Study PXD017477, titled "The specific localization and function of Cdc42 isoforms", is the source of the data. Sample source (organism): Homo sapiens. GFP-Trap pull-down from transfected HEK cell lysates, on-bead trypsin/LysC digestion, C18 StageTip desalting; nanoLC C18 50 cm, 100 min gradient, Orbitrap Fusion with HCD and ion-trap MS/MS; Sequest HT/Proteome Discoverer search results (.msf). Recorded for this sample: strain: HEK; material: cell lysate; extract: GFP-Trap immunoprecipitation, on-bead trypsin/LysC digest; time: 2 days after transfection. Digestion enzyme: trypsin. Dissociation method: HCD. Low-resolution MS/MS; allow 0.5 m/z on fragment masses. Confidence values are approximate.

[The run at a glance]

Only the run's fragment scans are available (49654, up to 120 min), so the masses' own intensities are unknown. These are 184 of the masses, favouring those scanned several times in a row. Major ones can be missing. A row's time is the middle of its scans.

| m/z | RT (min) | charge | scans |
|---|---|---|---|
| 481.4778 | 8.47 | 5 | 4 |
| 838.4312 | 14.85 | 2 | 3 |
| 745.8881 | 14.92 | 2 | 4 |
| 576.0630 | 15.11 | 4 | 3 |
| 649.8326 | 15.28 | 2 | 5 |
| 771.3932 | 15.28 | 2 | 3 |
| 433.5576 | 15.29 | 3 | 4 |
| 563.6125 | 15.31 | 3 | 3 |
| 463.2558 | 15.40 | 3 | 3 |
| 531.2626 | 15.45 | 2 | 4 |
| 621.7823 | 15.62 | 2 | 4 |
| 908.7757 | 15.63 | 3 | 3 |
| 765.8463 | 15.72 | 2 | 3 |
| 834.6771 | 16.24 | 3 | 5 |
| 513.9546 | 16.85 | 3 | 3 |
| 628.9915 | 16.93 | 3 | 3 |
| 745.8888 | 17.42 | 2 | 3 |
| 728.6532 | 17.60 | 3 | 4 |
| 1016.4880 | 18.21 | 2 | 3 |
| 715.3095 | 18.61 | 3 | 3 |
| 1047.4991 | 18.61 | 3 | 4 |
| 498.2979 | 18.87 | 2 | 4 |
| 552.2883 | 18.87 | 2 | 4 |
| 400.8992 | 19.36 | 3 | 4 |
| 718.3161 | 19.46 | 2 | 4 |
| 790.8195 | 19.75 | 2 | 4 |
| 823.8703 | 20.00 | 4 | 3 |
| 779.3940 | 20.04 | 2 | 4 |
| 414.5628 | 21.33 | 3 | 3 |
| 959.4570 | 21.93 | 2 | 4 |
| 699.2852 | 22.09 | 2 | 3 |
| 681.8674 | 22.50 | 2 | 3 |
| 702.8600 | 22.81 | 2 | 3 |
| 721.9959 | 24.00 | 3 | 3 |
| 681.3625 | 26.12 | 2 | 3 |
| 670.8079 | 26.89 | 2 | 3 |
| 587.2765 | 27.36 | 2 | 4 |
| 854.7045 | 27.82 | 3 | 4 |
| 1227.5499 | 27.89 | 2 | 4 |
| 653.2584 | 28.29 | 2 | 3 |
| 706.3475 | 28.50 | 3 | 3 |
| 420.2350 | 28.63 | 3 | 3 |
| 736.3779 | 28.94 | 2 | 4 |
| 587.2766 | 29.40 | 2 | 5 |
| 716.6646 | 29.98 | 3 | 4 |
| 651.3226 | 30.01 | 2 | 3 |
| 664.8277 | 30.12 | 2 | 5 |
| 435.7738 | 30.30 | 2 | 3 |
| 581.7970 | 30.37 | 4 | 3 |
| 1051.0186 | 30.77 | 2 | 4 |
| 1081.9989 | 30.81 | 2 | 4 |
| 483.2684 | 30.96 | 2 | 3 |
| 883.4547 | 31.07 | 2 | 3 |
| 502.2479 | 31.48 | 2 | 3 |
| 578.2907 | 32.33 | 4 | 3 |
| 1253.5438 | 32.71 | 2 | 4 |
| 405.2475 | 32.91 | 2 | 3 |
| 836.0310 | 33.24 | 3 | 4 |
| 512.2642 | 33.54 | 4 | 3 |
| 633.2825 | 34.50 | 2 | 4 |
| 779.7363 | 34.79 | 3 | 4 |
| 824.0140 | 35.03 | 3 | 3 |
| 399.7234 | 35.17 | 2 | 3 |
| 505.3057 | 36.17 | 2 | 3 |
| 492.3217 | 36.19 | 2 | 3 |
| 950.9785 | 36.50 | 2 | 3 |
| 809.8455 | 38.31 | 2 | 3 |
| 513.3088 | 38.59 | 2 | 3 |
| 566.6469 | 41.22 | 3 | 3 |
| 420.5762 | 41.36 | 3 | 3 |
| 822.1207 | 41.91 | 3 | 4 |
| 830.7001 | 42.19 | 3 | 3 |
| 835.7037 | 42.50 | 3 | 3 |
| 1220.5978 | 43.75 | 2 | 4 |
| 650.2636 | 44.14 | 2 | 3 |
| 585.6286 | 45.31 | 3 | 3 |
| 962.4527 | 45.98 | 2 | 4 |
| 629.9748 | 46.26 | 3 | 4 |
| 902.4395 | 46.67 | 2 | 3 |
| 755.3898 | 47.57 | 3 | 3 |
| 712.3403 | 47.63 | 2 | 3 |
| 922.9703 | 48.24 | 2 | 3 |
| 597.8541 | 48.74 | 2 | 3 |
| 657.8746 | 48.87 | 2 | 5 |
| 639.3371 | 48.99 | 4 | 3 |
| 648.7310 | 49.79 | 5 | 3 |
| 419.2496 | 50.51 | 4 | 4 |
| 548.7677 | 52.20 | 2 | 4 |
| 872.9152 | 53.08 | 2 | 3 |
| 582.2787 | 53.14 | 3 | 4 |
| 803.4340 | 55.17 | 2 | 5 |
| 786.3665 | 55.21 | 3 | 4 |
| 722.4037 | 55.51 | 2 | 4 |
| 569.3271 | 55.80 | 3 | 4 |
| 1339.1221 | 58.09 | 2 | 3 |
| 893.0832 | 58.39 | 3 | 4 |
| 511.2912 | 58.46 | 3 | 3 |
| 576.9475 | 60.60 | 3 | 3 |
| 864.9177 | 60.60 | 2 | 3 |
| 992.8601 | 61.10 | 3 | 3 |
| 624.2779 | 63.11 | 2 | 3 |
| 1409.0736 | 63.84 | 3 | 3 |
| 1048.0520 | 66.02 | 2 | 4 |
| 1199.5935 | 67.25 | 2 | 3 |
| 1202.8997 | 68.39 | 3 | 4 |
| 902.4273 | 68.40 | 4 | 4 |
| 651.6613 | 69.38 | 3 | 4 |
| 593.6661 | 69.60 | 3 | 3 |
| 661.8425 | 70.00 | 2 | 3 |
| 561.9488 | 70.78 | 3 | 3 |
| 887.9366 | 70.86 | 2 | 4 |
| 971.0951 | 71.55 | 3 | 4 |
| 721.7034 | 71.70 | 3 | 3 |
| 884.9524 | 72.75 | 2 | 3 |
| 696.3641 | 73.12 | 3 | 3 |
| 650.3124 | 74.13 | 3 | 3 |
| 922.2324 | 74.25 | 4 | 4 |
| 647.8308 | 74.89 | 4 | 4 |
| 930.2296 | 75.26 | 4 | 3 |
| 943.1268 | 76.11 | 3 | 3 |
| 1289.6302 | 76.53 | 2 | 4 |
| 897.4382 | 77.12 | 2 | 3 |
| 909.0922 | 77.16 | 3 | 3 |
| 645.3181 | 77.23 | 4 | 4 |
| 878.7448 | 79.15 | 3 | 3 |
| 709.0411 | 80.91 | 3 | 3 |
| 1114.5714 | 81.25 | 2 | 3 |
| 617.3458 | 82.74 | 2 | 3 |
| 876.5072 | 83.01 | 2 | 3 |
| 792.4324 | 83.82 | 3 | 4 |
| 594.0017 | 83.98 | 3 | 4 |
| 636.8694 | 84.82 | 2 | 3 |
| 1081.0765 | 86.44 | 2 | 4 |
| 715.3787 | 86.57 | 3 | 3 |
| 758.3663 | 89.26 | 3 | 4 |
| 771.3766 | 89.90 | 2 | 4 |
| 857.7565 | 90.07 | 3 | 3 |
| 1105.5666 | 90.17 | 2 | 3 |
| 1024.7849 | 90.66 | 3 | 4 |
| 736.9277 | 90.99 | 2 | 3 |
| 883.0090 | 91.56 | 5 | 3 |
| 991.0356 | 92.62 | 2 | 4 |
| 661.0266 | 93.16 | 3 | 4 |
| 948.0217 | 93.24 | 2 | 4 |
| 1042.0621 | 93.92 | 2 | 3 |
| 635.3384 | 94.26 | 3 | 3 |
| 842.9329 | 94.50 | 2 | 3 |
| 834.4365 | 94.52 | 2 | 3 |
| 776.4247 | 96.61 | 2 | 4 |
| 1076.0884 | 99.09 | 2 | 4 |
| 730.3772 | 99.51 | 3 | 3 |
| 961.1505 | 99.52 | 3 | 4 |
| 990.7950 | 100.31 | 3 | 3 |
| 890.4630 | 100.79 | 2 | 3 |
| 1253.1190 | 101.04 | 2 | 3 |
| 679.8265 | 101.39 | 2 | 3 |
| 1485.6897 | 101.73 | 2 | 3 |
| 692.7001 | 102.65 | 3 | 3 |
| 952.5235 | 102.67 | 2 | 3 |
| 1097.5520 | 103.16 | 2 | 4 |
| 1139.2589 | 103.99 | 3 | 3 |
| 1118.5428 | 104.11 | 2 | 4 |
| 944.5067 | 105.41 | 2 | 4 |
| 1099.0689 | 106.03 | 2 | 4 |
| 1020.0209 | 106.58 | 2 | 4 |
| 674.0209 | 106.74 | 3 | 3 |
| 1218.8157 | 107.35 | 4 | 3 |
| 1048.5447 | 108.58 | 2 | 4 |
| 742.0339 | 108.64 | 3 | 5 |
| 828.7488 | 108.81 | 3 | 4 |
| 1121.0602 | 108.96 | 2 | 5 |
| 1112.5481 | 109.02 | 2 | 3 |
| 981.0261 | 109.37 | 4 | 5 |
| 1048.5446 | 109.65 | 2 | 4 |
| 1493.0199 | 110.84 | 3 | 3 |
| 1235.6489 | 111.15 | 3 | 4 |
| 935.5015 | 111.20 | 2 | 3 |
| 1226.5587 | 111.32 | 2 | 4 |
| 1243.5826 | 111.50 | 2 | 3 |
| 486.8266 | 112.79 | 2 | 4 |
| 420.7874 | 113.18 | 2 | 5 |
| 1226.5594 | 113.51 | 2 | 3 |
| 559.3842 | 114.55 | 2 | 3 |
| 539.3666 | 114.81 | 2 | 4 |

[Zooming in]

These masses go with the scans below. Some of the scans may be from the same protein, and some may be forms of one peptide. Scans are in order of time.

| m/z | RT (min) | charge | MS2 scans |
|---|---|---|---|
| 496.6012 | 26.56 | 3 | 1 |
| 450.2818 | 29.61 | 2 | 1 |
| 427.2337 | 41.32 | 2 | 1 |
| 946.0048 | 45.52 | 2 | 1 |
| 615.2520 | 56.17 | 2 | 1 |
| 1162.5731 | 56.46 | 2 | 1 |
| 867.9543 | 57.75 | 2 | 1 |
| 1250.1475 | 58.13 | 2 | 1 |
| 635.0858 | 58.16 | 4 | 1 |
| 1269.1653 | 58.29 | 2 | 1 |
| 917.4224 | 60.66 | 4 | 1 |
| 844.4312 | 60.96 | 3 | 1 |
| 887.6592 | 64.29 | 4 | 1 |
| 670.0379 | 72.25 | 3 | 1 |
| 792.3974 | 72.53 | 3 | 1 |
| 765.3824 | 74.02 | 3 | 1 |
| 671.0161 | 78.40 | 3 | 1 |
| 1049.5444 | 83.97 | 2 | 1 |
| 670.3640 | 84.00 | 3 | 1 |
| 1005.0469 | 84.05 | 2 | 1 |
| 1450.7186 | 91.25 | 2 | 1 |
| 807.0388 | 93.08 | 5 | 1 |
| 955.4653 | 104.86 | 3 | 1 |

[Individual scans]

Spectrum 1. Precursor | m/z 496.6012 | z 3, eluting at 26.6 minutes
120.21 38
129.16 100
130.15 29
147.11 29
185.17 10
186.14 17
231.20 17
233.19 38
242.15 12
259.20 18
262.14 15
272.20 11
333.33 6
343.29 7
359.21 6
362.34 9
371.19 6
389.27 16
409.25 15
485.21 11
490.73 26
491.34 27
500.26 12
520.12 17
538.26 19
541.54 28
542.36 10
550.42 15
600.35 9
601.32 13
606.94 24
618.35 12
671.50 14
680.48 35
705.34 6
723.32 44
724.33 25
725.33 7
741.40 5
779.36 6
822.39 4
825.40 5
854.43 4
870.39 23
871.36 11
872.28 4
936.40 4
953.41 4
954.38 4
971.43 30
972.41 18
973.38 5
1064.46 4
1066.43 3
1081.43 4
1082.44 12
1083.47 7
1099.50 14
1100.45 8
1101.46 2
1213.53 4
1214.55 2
Annotation:
  120.21 imm F
  129.16 y1-H2O
  147.11 y1
  242.15 y6+++
  259.20 b4++ or b2-NH3
  262.14 y2
  362.34 y6++
  371.19 b3-H2O
  389.27 b3
  409.25 y3
  490.73 precursor-H2O+++
  500.26 b4-NH3
  538.26 y4
  550.42 y9++
  600.35 b5-H2O
  601.32 b5-NH3
  606.94 y10++
  618.35 b5
  671.50 b11++ or y11-H2O++
  680.48 y11++
  705.34 y6-H2O
  723.32 y6
  724.33 y6 isotope
  822.39 b7
  870.39 y7
  871.36 y7 isotope
  953.41 y8-H2O
  971.43 y8
  972.41 y8 isotope
  1081.43 y9-H2O
  1099.50 y9
  1100.45 y9 isotope
Candidate: KFIQTFGKEFDK, probability 0.99
From: DNA-dependent protein kinase catalytic subunit (PRKDC, P78527)

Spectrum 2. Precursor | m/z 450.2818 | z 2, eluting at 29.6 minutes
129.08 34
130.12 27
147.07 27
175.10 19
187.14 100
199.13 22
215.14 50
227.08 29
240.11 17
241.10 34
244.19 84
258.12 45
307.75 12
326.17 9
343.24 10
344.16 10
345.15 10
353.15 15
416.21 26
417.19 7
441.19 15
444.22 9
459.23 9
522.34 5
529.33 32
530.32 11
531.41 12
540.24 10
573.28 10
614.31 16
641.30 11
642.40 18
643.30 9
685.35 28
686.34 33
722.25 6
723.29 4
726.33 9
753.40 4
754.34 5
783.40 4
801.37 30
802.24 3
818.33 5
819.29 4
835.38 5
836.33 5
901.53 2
Annotation: none made
Candidate: no reliable match

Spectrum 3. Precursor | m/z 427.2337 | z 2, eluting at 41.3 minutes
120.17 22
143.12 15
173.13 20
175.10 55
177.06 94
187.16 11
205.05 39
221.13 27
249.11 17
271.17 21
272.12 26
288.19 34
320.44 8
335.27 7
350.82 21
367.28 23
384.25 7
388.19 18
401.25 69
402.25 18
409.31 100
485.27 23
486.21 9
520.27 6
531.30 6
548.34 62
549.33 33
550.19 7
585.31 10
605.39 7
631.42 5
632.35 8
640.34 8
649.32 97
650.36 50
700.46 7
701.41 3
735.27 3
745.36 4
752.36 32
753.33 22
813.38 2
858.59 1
Annotation:
  120.17 imm F
  175.10 y1
  177.06 a2
  187.16 b2-H2O
  205.05 b2
  271.17 y2-NH3
  288.19 y2
  384.25 y3-NH3
  401.25 y3
  402.25 y3 isotope
  531.30 y4-NH3
  548.34 y4
  631.42 y5-H2O
  632.35 y5-NH3
  649.32 y5
  650.36 y5 isotope
  752.36 y6
Candidate: TCTFILR, probability 0.90
From: T-complex protein 1 subunit eta (CCT7, Q99832)

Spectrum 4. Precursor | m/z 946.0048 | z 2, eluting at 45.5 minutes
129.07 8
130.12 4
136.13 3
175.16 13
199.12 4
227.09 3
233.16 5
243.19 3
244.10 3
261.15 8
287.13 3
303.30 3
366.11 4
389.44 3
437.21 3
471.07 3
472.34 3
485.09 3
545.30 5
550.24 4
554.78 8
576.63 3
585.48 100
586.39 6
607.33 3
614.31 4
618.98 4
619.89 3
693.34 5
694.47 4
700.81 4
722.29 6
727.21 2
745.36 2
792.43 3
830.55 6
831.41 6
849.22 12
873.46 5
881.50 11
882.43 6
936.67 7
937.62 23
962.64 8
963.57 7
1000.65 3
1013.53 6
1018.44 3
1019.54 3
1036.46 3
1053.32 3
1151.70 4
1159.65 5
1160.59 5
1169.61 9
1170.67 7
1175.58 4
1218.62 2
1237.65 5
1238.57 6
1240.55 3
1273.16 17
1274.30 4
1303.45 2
Annotation:
  136.13 imm Y
  175.16 y1
  366.11 b3
  437.21 b4
  550.24 b5
  585.48 y11++
  607.33 b6
  722.29 b7
  873.46 y8
  1018.44 b10
  1151.70 y11-H2O
  1169.61 y11
  1170.67 y11 isotope
Candidate: MYAALGDPKAPGLGAFRR, probability 0.99
From: DNA-dependent protein kinase catalytic subunit (PRKDC, P78527)

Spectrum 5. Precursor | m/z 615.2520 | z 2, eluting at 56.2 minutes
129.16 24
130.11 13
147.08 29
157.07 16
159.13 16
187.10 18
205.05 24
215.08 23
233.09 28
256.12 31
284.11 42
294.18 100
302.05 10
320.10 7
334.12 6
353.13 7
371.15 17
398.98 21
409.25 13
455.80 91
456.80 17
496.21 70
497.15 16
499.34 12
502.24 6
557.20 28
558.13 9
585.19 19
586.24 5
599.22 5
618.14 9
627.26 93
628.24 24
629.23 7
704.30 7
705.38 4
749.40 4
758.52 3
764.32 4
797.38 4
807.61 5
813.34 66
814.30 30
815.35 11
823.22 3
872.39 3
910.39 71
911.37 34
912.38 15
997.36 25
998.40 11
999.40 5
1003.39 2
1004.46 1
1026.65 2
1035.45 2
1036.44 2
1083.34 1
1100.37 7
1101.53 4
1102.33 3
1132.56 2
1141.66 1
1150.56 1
Annotation:
  129.16 y1-H2O
  147.08 y1
  159.13 imm W
  205.05 a2
  215.08 b2-H2O
  233.09 b2
  294.18 y2
  302.05 b3-H2O
  320.10 b3
  409.25 y3
  455.80 y7++
  496.21 y4
  497.15 y4 isotope
  499.34 y8++
  585.19 b5-H2O
  586.24 b5-H2O isotope
  627.26 y5
  628.24 y5 isotope
  813.34 y6
  814.30 y6 isotope
  910.39 y7
  911.37 y7 isotope
  997.36 y8
  998.40 y8 isotope
  1083.34 b9
  1100.37 y9
  1101.53 y9 isotope
Candidate: ECSPWMSDFK, probability 0.90
From: DNA-dependent protein kinase catalytic subunit (PRKDC, P78527)

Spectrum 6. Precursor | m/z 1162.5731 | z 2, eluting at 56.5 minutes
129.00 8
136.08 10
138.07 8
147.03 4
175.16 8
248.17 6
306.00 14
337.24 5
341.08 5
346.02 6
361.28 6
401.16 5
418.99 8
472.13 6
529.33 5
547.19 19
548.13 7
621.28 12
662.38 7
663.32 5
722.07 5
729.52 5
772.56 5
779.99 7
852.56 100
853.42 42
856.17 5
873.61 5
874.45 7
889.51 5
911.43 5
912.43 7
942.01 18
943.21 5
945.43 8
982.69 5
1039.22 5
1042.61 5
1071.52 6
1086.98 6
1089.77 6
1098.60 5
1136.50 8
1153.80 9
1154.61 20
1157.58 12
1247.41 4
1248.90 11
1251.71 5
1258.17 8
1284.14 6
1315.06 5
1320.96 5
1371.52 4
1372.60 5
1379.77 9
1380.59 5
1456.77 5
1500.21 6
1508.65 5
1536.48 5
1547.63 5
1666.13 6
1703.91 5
Annotation:
  129.00 y1-H2O
  136.08 imm Y
  147.03 y1
  248.17 y2
  306.00 b3
  361.28 y3
  401.16 b4-H2O
  529.33 y4-H2O
  547.19 y4
  548.13 y4 isotope
  621.28 b6
  662.38 y5
  852.56 y14++
  874.45 b8
  945.43 b9
  1042.61 b10
  1153.80 precursor-H2O++
  1371.52 b13
  1372.60 b13 isotope
  1379.77 y11
  1380.59 y11 isotope
  1703.91 y14
Candidate: AAYLSDPRAPPCEYKDWLTK, probability 0.90
From: DNA-dependent protein kinase catalytic subunit (PRKDC, P78527)

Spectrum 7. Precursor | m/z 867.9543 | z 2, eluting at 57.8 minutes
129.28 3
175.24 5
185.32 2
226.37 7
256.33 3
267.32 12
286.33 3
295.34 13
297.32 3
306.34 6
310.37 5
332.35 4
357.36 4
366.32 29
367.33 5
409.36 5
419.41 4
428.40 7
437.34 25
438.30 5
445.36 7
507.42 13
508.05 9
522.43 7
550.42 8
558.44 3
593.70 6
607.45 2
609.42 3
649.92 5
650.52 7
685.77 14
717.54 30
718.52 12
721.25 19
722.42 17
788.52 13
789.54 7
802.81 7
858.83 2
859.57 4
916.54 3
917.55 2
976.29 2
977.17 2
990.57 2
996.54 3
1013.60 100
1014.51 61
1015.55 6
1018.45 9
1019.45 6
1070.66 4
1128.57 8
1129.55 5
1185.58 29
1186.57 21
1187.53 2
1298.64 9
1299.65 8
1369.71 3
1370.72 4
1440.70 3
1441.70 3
Against scan 4, the neutral mass is about 156.10 Da lighter. The peaks in common include scan 4's b3, b4, b5, b6, b10 and y1. Shifted by that mass, divided by the ion's charge: that scan's y8 to 717.54 (y7 here), y11 to 1013.60 (y10 here), y11++ to 507.42 (y10++ here).
Annotation:
  175.24 y1
  267.32 a2
  295.34 b2
  366.32 b3
  367.33 b3 isotope
  409.36 a4
  419.41 b4-H2O
  437.34 b4
  438.30 b4 isotope
  507.42 y10++
  522.43 a5
  550.42 b5
  593.70 y12++
  607.45 b6
  649.92 y13++
  685.77 y14++
  717.54 y7
  718.52 y7 isotope
  721.25 y15++
  788.52 y8
  789.54 y8 isotope
  802.81 y16++
  916.54 y9
  917.55 y9 isotope
  996.54 y10-NH3
  1013.60 y10
  1014.51 y10 isotope
  1018.45 b10
  1019.45 b10 isotope
  1128.57 y11
  1129.55 y11 isotope
  1185.58 y12
  1186.57 y12 isotope
  1298.64 y13
  1299.65 y13 isotope
  1369.71 y14
Candidate: MYAALGDPKAPGLGAFR, probability 0.99
From: DNA-dependent protein kinase catalytic subunit (PRKDC, P78527)

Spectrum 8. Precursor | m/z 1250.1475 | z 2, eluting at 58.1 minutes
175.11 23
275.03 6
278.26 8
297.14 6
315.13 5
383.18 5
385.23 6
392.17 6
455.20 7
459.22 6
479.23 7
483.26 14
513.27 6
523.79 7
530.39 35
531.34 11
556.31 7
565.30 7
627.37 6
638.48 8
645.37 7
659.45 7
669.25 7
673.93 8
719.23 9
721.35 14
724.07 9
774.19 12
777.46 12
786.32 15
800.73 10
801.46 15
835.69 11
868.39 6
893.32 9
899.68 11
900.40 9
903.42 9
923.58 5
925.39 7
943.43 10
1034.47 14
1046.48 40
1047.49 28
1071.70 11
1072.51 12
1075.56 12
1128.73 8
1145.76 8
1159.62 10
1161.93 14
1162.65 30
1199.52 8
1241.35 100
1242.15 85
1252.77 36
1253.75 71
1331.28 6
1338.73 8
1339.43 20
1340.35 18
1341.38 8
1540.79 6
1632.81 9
Annotation:
  175.11 y1
  385.23 y3-NH3
  455.20 a5
  483.26 b5
  513.27 y4-NH3
  530.39 y4
  531.34 y4 isotope
  627.37 y5-H2O
  645.37 y5
  903.42 y7
  943.43 y17-H2O++
  1145.76 y9
  1199.52 y10-NH3
  1241.35 precursor-H2O++
Candidate: IIANALSSEPACLAEIEEDKARR, probability 0.90
From: DNA-dependent protein kinase catalytic subunit (PRKDC, P78527)

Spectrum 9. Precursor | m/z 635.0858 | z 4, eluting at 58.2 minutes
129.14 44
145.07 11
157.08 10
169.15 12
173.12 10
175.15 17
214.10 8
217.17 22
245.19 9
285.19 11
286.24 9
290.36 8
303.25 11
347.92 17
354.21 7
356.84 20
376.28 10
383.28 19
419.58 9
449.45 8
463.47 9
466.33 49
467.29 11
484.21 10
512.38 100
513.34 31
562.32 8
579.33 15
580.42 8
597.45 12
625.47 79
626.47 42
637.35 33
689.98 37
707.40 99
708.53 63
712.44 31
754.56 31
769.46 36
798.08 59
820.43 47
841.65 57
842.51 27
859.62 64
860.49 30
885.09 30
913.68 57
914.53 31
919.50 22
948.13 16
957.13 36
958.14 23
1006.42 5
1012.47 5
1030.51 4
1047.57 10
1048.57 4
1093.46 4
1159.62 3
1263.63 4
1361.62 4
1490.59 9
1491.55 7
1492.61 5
Annotation:
  129.14 a1
  157.08 y1-H2O
  175.15 y1
  285.19 y2-H2O
  290.36 y4++
  303.25 y2
  347.92 b6-H2O++
  354.21 y6++
  356.84 b6++
  383.28 b3
  463.47 b9-H2O++
  466.33 y3
  467.29 y3 isotope
  512.38 b4
  513.34 b4 isotope
  562.32 y4-NH3
  579.33 y4
  597.45 a5
  625.47 b5
  626.47 b5 isotope
  689.98 y12++
  707.40 y6
  712.44 b6
  754.56 y13++
  769.46 b7
  798.08 y14++
  820.43 y7
  841.65 y15++
  859.62 b16++
  885.09 y16++
  913.68 y17++
  919.50 y8
  948.13 y18-H2O++
  957.13 y18++
  1012.47 b10-H2O
  1030.51 b10
  1047.57 y9
  1048.57 y9 isotope
  1159.62 b11
  1263.63 y11
  1361.62 b13
  1490.59 b14
  1491.55 b14 isotope
Candidate: RILELSGSSSEDSEKVIAGLYQR, probability 0.99
From: DNA-dependent protein kinase catalytic subunit (PRKDC, P78527)

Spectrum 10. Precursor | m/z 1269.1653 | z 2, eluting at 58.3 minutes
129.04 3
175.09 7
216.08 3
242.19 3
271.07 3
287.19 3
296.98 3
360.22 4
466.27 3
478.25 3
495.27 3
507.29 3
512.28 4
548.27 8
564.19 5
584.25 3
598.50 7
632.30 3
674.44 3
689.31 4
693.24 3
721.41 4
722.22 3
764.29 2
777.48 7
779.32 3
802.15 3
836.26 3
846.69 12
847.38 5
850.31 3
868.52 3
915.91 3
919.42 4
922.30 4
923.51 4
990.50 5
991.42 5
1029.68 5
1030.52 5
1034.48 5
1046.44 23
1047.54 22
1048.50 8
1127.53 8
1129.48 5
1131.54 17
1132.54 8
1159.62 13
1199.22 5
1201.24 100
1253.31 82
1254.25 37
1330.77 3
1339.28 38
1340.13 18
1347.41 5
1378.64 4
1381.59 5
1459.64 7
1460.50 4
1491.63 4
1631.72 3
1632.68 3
The same neutral mass as scan 9, at another charge and at about the same time. Recurring here: that scan's b4, b11, y1, y3 and y8.
Annotation:
  129.04 a1
  175.09 y1
  242.19 a2
  466.27 y3
  495.27 b4-NH3
  512.28 b4
  632.30 y11++
  689.31 y6-H2O
  919.42 y8
  1029.68 y9-H2O
  1131.54 a11
  1159.62 b11
  1378.64 y12
Candidate: RILELSGSSSEDSEKVIAGLYQR, probability 0.90
From: DNA-dependent protein kinase catalytic subunit (PRKDC, P78527)

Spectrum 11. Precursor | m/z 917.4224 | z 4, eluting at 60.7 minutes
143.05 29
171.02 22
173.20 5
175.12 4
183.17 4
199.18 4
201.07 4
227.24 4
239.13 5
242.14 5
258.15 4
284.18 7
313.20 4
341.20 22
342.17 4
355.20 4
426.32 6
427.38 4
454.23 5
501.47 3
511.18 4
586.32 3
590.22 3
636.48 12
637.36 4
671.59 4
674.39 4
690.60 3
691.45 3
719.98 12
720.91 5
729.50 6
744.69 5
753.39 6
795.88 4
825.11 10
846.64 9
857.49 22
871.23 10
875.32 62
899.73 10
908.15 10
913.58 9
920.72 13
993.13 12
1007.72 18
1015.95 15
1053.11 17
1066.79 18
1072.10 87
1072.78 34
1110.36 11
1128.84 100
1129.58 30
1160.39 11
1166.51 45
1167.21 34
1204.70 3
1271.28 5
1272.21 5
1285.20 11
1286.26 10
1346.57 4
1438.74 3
Annotation: none made
Candidate: no reliable match

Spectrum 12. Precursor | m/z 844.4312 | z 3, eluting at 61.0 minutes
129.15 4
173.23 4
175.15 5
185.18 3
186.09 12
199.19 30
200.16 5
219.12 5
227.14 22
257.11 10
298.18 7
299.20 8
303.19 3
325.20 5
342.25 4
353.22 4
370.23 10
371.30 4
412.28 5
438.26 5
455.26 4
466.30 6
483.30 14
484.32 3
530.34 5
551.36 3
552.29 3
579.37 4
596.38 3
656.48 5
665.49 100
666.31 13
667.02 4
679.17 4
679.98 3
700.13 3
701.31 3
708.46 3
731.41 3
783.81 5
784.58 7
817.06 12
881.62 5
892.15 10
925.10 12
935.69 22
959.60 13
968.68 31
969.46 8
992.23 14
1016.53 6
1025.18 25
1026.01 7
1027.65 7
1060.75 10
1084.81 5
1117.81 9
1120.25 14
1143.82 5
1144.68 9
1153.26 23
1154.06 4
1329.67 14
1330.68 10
Annotation:
  175.15 y1
  199.19 a2
  227.14 b2
  298.18 b3
  412.28 b4
  455.26 a5
  466.30 b5-NH3
  483.30 b5
  484.32 b5 isotope
  530.34 y4
  579.37 b6-NH3
  596.38 b6
  665.49 y11++
  817.06 y14++
  925.10 y16++
  959.60 y17-H2O++
  968.68 y17++
  1016.53 y8
  1025.18 y18++
  1060.75 y19++
  1117.81 y20++
  1153.26 y21++
  1329.67 y11
  1330.68 y11 isotope
Candidate: IIANALSSEPAC[+31.9898]LAEIEEDKARR, probability 0.35
From: DNA-dependent protein kinase catalytic subunit (PRKDC, P78527), if the peptide is right

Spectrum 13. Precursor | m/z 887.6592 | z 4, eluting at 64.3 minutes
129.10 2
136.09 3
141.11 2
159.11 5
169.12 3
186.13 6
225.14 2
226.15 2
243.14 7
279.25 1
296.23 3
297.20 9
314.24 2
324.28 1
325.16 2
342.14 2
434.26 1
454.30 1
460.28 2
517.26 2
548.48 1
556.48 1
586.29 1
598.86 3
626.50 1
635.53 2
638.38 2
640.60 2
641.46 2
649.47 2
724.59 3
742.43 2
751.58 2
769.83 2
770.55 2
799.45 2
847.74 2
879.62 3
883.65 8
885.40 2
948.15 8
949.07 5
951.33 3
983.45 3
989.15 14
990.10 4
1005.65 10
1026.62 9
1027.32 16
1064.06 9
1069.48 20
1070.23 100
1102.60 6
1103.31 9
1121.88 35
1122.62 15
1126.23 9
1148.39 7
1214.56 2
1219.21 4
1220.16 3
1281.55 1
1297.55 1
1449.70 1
Annotation:
  159.11 imm W
  169.12 b2-NH3
  186.13 b2
  225.14 b3-H2O
  226.15 b3-NH3
  243.14 b3
  325.16 b4-NH3
  948.15 y18++
  989.15 y26+++
  1005.65 y19++
  1026.62 y27+++
  1069.48 y20++
  1121.88 y30+++
  1126.23 y21++
  1214.56 b21++
  1219.21 y22++
Candidate: ANGVEINREQWIQDAEECDRAGS[-18.0106]VATCQAVM[+15.9949]R, probability 0.15 or ANGVEINREQWIQDAEECDRAGSVAT[-18.0106]CQAVM[+15.9949]R, probability 0.10
The site of the modification is ambiguous.
From: Pre-mRNA-processing factor 6 (PRPF6, O94906), if the peptide is right

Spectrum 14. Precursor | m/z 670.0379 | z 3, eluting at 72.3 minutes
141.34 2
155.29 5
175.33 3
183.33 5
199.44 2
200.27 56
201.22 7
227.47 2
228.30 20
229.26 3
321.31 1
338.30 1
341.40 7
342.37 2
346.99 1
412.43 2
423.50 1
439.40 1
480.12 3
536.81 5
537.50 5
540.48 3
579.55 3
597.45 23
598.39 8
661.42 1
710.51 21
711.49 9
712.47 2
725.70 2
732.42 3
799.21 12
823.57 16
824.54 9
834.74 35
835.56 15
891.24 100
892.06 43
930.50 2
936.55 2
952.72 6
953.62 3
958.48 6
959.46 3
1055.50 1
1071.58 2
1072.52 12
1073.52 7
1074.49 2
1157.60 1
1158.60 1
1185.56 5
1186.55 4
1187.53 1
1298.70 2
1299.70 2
Annotation:
  175.33 y1
  200.27 a2
  228.30 b2
  338.30 y2
  341.40 b3
  480.12 b8++
  536.81 b9++
  540.48 y4
  597.45 y5
  598.39 y5 isotope
  710.51 y6
  711.49 y6 isotope
  799.21 y13++
  823.57 y7
  824.54 y7 isotope
  834.74 y14++
  891.24 y15++
  936.55 y8
  958.48 b8
  959.46 b8 isotope
  1072.52 b9
  1073.52 b9 isotope
  1185.56 b10
  1186.55 b10 isotope
  1298.70 b11
  1299.70 b11 isotope
Candidate: NILAFRDQNILLGTTYR, probability 0.99
From: DNA-dependent protein kinase catalytic subunit (PRKDC, P78527)

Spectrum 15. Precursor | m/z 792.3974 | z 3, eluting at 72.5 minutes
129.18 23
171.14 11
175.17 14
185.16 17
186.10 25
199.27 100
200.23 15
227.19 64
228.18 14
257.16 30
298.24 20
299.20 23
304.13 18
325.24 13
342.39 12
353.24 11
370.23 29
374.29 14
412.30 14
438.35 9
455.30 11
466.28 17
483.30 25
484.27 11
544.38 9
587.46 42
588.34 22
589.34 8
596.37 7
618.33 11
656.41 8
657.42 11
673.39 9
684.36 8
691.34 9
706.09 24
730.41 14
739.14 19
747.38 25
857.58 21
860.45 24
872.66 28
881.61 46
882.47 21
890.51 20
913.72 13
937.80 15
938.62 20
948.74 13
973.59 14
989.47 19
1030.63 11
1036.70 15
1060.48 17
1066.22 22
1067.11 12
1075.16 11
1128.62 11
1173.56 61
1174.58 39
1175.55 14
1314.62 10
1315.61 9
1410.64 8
Annotation:
  175.17 y1
  199.27 a2
  227.19 b2
  298.24 b3
  374.29 y3
  412.30 b4
  455.30 a5
  466.28 b5-NH3
  483.30 b5
  587.46 y10++
  596.37 b6
  618.33 y5
  739.14 y13++
  747.38 y6
  860.45 y7
  881.61 y16-H2O++ or b9-H2O
  890.51 y16++
  973.59 y18-H2O++
  989.47 y8
  1030.63 y19-H2O++
  1060.48 y9
  1075.16 y20++
  1173.56 y10
  1174.58 y10 isotope
Candidate: IIANALSSEPAC[+31.9898]LAEIEEDKAR, probability 0.40
From: DNA-dependent protein kinase catalytic subunit (PRKDC, P78527), if the peptide is right

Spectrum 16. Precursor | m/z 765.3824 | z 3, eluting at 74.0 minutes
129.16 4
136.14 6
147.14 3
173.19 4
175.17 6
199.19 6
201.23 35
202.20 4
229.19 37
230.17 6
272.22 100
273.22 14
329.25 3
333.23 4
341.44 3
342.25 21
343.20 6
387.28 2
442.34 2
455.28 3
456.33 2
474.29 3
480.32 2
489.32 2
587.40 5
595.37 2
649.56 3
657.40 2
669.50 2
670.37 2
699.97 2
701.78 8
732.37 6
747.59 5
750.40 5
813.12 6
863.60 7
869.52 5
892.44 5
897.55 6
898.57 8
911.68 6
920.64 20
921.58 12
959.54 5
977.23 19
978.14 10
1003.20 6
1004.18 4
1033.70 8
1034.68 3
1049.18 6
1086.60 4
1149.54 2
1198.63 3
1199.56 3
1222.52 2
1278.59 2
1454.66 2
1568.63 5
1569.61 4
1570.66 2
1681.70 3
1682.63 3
Annotation:
  136.14 imm Y
  175.17 y1
  201.23 a2
  229.19 b2
  272.22 y2
  342.25 b3
  387.28 y3
  455.28 b4
  474.29 y4
  587.40 y5
  732.37 y6-H2O
  747.59 y13++
  750.40 y6
  813.12 y14++
  863.60 y15++
  892.44 y8
  920.64 y16++
  977.23 y17++
  1003.20 b18-H2O++
  1033.70 y18++
  1149.54 y10
  1278.59 y11
Candidate: DLLLNTMSQEEKAAYLSDPR, probability 0.99
From: DNA-dependent protein kinase catalytic subunit (PRKDC, P78527)

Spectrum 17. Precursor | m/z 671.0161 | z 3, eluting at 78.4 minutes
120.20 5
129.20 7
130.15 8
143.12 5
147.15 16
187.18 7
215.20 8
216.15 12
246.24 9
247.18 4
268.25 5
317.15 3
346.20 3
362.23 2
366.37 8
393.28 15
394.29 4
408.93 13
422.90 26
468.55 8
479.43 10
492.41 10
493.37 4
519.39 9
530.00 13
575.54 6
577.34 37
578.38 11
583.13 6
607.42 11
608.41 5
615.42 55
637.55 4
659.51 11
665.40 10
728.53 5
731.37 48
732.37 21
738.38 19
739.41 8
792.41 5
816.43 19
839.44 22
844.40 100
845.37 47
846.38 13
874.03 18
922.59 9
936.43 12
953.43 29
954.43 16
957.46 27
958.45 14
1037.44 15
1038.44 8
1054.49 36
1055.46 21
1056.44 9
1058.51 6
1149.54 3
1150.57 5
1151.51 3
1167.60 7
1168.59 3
Annotation:
  120.20 imm F
  129.20 y1-H2O
  130.15 y1-NH3
  147.15 y1
  246.24 y2
  366.37 b7++
  393.28 y3
  394.29 y3 isotope
  422.90 b8++
  479.43 b9++
  492.41 y4
  493.37 y4 isotope
  530.00 b10++
  577.34 b5
  578.38 b5 isotope
  607.42 y5
  608.41 y5 isotope
  637.55 b12++
  665.40 precursor-H2O+++
  731.37 b7
  732.37 b7 isotope
  738.38 y6
  739.41 y6 isotope
  816.43 a8
  839.44 y7
  844.40 b8
  845.37 b8 isotope
  936.43 y8-NH3
  953.43 y8
  954.43 y8 isotope
  957.46 b9
  958.45 b9 isotope
  1054.49 y9
  1055.46 y9 isotope
  1058.51 b10
  1149.54 y10-H2O
  1150.57 y10-NH3
  1151.51 y10-NH3 isotope
  1167.60 y10
  1168.59 y10 isotope
Candidate: AFRSDPGLLTNTMDVFVK, probability 0.99
From: DNA-dependent protein kinase catalytic subunit (PRKDC, P78527)

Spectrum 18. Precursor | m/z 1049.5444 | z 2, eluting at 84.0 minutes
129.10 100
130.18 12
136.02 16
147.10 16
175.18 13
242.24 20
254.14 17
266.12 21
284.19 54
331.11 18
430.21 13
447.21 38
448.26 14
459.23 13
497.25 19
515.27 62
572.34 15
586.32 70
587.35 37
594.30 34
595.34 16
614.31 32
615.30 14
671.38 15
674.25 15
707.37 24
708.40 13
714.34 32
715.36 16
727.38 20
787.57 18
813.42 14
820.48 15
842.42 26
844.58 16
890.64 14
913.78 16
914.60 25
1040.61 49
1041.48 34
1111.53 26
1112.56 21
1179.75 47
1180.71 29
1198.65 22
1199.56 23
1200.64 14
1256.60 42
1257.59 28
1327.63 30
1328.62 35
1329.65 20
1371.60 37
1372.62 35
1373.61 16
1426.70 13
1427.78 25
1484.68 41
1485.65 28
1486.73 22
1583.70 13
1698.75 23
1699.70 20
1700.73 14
Annotation:
  129.10 y1-H2O
  136.02 imm Y
  147.10 y1
  254.14 b3-H2O
  266.12 y2-H2O
  284.19 y2
  430.21 y3-NH3
  447.21 y3
  448.26 y3 isotope
  497.25 b5-H2O
  515.27 b5
  586.32 a6
  594.30 y4
  595.34 y4 isotope
  614.31 b6
  615.30 b6 isotope
  707.37 y5
  708.40 y5 isotope
  727.38 b7
  820.48 y6
  842.42 b8
  1256.60 y10
  1257.59 y10 isotope
  1371.60 y11
  1372.62 y11 isotope
  1484.68 y12
  1485.65 y12 isotope
  1583.70 y13
  1698.75 y14
  1699.70 y14 isotope
Candidate: ASIKDVLDSEGYLLFYHK, probability 0.99
From: Ubiquitin carboxyl-terminal hydrolase 22 (USP22, Q9UPT9) (or a close relative)

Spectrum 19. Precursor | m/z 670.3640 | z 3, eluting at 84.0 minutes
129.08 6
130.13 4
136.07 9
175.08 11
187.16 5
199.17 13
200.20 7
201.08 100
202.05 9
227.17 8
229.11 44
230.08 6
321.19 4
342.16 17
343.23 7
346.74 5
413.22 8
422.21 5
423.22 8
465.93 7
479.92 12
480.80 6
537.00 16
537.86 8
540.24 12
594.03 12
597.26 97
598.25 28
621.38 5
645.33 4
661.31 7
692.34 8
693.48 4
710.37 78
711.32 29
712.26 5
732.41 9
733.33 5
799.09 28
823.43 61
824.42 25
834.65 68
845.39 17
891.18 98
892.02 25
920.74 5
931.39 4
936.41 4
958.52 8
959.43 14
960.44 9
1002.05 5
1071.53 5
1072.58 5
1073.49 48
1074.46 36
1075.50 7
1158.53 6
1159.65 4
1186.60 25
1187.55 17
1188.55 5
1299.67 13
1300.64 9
Against scan 14, this peptide measures about 0.98 Da heavier. The peaks in common include that scan's y4, y5, y6, y7, y8, y13++, y14++ and y15++.
Annotation:
  136.07 imm Y
  175.08 y1
  201.08 a2
  229.11 b2
  321.19 y2-NH3
  342.16 b3
  413.22 b4
  422.21 y3-NH3
  537.00 b9++
  540.24 y4
  594.03 b10++
  597.26 y5
  598.25 y5 isotope
  692.34 y6-H2O
  693.48 y6-H2O isotope
  710.37 y6
  711.32 y6 isotope
  799.09 y13++
  823.43 y7
  824.42 y7 isotope
  834.65 y14++
  891.18 y15++
  936.41 y8
  959.43 b8
  960.44 b8 isotope
  1073.49 b9
  1074.46 b9 isotope
  1186.60 b10
  1187.55 b10 isotope
  1299.67 b11
  1300.64 b11 isotope
Candidate: N[Deamidated]ILAFRDQNILLGTTYR, probability 0.98
From: DNA-dependent protein kinase catalytic subunit (PRKDC, P78527)

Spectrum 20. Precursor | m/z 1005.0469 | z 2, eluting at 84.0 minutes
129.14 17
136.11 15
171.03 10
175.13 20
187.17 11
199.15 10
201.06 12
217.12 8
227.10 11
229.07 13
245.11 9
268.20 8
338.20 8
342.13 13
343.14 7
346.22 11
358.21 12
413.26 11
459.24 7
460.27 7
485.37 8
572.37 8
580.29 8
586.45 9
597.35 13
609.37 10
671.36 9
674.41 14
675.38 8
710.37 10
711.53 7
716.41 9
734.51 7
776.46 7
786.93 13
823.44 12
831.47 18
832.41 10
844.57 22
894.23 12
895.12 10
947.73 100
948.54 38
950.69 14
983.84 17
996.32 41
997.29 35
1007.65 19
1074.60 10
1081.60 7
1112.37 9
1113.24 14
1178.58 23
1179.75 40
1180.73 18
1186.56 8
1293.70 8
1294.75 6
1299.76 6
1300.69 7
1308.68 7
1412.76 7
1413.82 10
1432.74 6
The same neutral mass as scan 19, at another charge and at about the same time. Recurring here: scan 19's b3, b4, b10, b11, y1, y5, y6 and y7.
Annotation:
  136.11 imm Y
  175.13 y1
  201.06 a2
  229.07 b2
  338.20 y2
  342.13 b3
  413.26 b4
  580.29 y5-NH3
  597.35 y5
  710.37 y6
  716.41 b6
  823.44 y7
  831.47 b7
  832.41 b7 isotope
  947.73 y16++
  996.32 precursor-H2O++
  1178.58 y10
  1186.56 b10
  1293.70 y11
  1294.75 y11 isotope
  1299.76 b11
  1412.76 b12
  1432.74 y12-NH3
Candidate: N[Deamidated]ILAFRDQNILLGTTYR, probability 0.99
From: DNA-dependent protein kinase catalytic subunit (PRKDC, P78527)

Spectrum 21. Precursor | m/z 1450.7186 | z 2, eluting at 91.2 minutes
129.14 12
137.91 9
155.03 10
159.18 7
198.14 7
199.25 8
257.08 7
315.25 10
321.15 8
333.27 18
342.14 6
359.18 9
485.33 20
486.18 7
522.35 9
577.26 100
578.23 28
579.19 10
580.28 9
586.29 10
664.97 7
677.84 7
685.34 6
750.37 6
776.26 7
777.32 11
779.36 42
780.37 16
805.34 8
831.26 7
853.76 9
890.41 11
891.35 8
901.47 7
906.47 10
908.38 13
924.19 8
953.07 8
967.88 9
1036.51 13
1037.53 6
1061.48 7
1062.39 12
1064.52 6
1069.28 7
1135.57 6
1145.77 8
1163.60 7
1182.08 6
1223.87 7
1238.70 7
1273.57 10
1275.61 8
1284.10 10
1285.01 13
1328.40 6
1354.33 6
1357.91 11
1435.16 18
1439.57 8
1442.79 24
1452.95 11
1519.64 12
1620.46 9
Against scan 17, the neutral mass is about 889.40 Da heavier. Shared peaks include that scan's b5. Moved by the same mass: scan 17's y1 to 1036.51 (y8 here), y2 to 1135.57 (y9 here).
Annotation:
  129.14 y1-H2O
  159.18 imm W
  315.25 y2-H2O
  333.27 y2
  577.26 b5
  779.36 y6
  780.37 y6 isotope
  805.34 y13-H2O++
  890.41 y7-H2O
  908.38 y7
  1036.51 y8
  1037.53 y8 isotope
  1061.48 b19++
  1135.57 y9
  1273.57 b12
  1519.64 b14
Candidate: AFRSDPGLLTNTMDVFVKEPSFDWK, probability 0.90
From: DNA-dependent protein kinase catalytic subunit (PRKDC, P78527)

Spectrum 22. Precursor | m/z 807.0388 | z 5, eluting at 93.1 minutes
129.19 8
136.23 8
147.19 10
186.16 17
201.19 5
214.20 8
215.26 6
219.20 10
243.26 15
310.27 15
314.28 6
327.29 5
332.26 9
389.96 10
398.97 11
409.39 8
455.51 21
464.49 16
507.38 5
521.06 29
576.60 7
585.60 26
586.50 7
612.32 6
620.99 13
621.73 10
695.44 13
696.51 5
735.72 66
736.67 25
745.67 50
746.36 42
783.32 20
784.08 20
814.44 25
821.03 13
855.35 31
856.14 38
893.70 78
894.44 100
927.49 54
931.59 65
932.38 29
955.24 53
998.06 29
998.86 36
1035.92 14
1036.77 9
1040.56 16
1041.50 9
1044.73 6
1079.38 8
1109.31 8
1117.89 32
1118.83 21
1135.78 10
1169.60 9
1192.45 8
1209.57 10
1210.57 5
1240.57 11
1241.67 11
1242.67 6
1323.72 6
Annotation:
  129.19 y1-H2O
  136.23 imm Y
  147.19 y1
  310.27 y2
  409.39 y3
  464.49 b10++
  507.38 y4-NH3
  521.06 b11++
  585.60 b12++
  612.32 b7
  620.99 b13++
  695.44 b8-H2O
  696.51 b8-H2O isotope
  735.72 y12++
  745.67 y19+++
  783.32 y20+++
  814.44 b9
  821.03 y21+++
  855.35 y22+++
  893.70 y23+++
  927.49 b10
  931.59 y24+++
  955.24 y25+++
  998.06 y26+++
  1035.92 y27+++
  1040.56 b11
  1041.50 b11 isotope
  1117.89 y19++
  1169.60 b12
  1240.57 b13
  1241.67 b35+++
  1323.72 y11-H2O
Candidate: KD[-18.0106]GNASGTTLLEALDCILPPTRPTDKPLRLPLQDVYK, probability 0.10 or KDGNAS[-18.0106]GTTLLEALDCILPPTRPTDKPLRLPLQDVYK, probability 0.10 or KDGNASGT[-18.0106]TLLEALDCILPPTRPTDKPLRLPLQDVYK, probability 0.10
The site of the modification is ambiguous.
From: Elongation factor 1-alpha 1 (EEF1A1, P68104) (or a close relative), if the peptide is right

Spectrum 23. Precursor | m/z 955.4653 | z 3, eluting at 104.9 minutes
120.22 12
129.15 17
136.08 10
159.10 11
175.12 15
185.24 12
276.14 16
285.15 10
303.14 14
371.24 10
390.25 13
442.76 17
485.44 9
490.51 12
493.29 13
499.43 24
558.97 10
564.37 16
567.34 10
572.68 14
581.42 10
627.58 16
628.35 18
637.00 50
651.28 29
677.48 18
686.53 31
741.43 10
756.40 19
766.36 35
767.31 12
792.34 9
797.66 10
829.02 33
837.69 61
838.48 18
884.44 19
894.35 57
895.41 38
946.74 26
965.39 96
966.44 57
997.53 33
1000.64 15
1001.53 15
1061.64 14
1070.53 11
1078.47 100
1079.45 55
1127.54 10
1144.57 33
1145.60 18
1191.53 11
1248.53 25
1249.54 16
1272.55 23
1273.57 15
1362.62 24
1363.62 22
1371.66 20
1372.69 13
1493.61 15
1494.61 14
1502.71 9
Annotation:
  175.12 y1
  285.15 y2-H2O
  303.14 y2
  390.25 y3
  442.76 b7++
  493.29 y4
  499.43 b8++
  564.37 y5
  572.68 b9++
  637.00 b10++
  651.28 y6
  686.53 b11++
  756.40 b6
  766.36 y7
  767.31 y7 isotope
  837.69 b14++
  884.44 b7
  894.35 y8
  895.41 y8 isotope
  965.39 y9
  966.44 y9 isotope
  997.53 b8
  1078.47 y10
  1079.45 y10 isotope
  1127.54 b9-NH3
  1144.57 b9
  1145.60 b9 isotope
  1191.53 y11
  1248.53 y12
  1249.54 y12 isotope
  1272.55 b10 or b23-H2O++
  1362.62 y13
  1363.62 y13 isotope
  1371.66 b11
  1372.69 b11 isotope
  1493.61 y14
  1494.61 y14 isotope
  1502.71 b12
Candidate: QDQRVEQLFQVMNGILAQDSACSQR, probability 0.90
From: DNA-dependent protein kinase catalytic subunit (PRKDC, P78527)

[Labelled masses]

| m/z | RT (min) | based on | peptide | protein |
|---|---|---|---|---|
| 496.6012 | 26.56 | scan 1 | KFIQTFGKEFDK | PRKDC |
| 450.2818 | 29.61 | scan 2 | unknown | - |
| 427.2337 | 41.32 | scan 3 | TCTFILR | CCT7 |
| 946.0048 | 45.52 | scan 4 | MYAALGDPKAPGLGAFRR | PRKDC |
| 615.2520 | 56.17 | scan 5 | ECSPWMSDFK | PRKDC |
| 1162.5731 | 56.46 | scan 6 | AAYLSDPRAPPCEYKDWLTK | PRKDC |
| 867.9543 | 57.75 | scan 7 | MYAALGDPKAPGLGAFR | PRKDC |
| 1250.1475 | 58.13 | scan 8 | IIANALSSEPACLAEIEEDKARR | PRKDC |
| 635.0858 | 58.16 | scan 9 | RILELSGSSSEDSEKVIAGLYQR | PRKDC |
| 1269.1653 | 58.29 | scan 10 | RILELSGSSSEDSEKVIAGLYQR | PRKDC |
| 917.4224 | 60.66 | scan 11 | unknown | - |
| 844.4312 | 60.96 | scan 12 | IIANALSSEPAC[+31.9898]LAEIEEDKARR (only a guess) | PRKDC, if the peptide is right |
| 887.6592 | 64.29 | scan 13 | ANGVEINREQWIQDAEECDRAGS[-18.0106]VATCQAVM[+15.9949]R (only a guess) | PRPF6, if the peptide is right |
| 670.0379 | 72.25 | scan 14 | NILAFRDQNILLGTTYR | PRKDC |
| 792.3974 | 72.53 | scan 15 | IIANALSSEPAC[+31.9898]LAEIEEDKAR (only a guess) | PRKDC, if the peptide is right |
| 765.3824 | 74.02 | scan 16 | DLLLNTMSQEEKAAYLSDPR | PRKDC |
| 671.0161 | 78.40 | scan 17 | AFRSDPGLLTNTMDVFVK | PRKDC |
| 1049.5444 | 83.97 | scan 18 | ASIKDVLDSEGYLLFYHK | USP22 (or a close relative) |
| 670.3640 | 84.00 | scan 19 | N[Deamidated]ILAFRDQNILLGTTYR | PRKDC |
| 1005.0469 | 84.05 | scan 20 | N[Deamidated]ILAFRDQNILLGTTYR | PRKDC |
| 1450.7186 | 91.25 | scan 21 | AFRSDPGLLTNTMDVFVKEPSFDWK | PRKDC |
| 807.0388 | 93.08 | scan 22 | KD[-18.0106]GNASGTTLLEALDCILPPTRPTDKPLRLPLQDVYK (only a guess) | EEF1A1 (or a close relative), if the peptide is right |
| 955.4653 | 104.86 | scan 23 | QDQRVEQLFQVMNGILAQDSACSQR | PRKDC |

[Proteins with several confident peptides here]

- Scans 1, 4, 5, 6, 7, 8, 9, 10, 14, 16, 17, 19, 20, 21 and 23: 12 peptides of DNA-dependent protein kinase catalytic subunit (PRKDC, P78527). These scans cover residues 3319-3380, 3613-3642, 3682-3691, 3760-3784, 3814-3845 and 3990-4014 of its 4128 residues. Scans 12 and 15 may belong here too.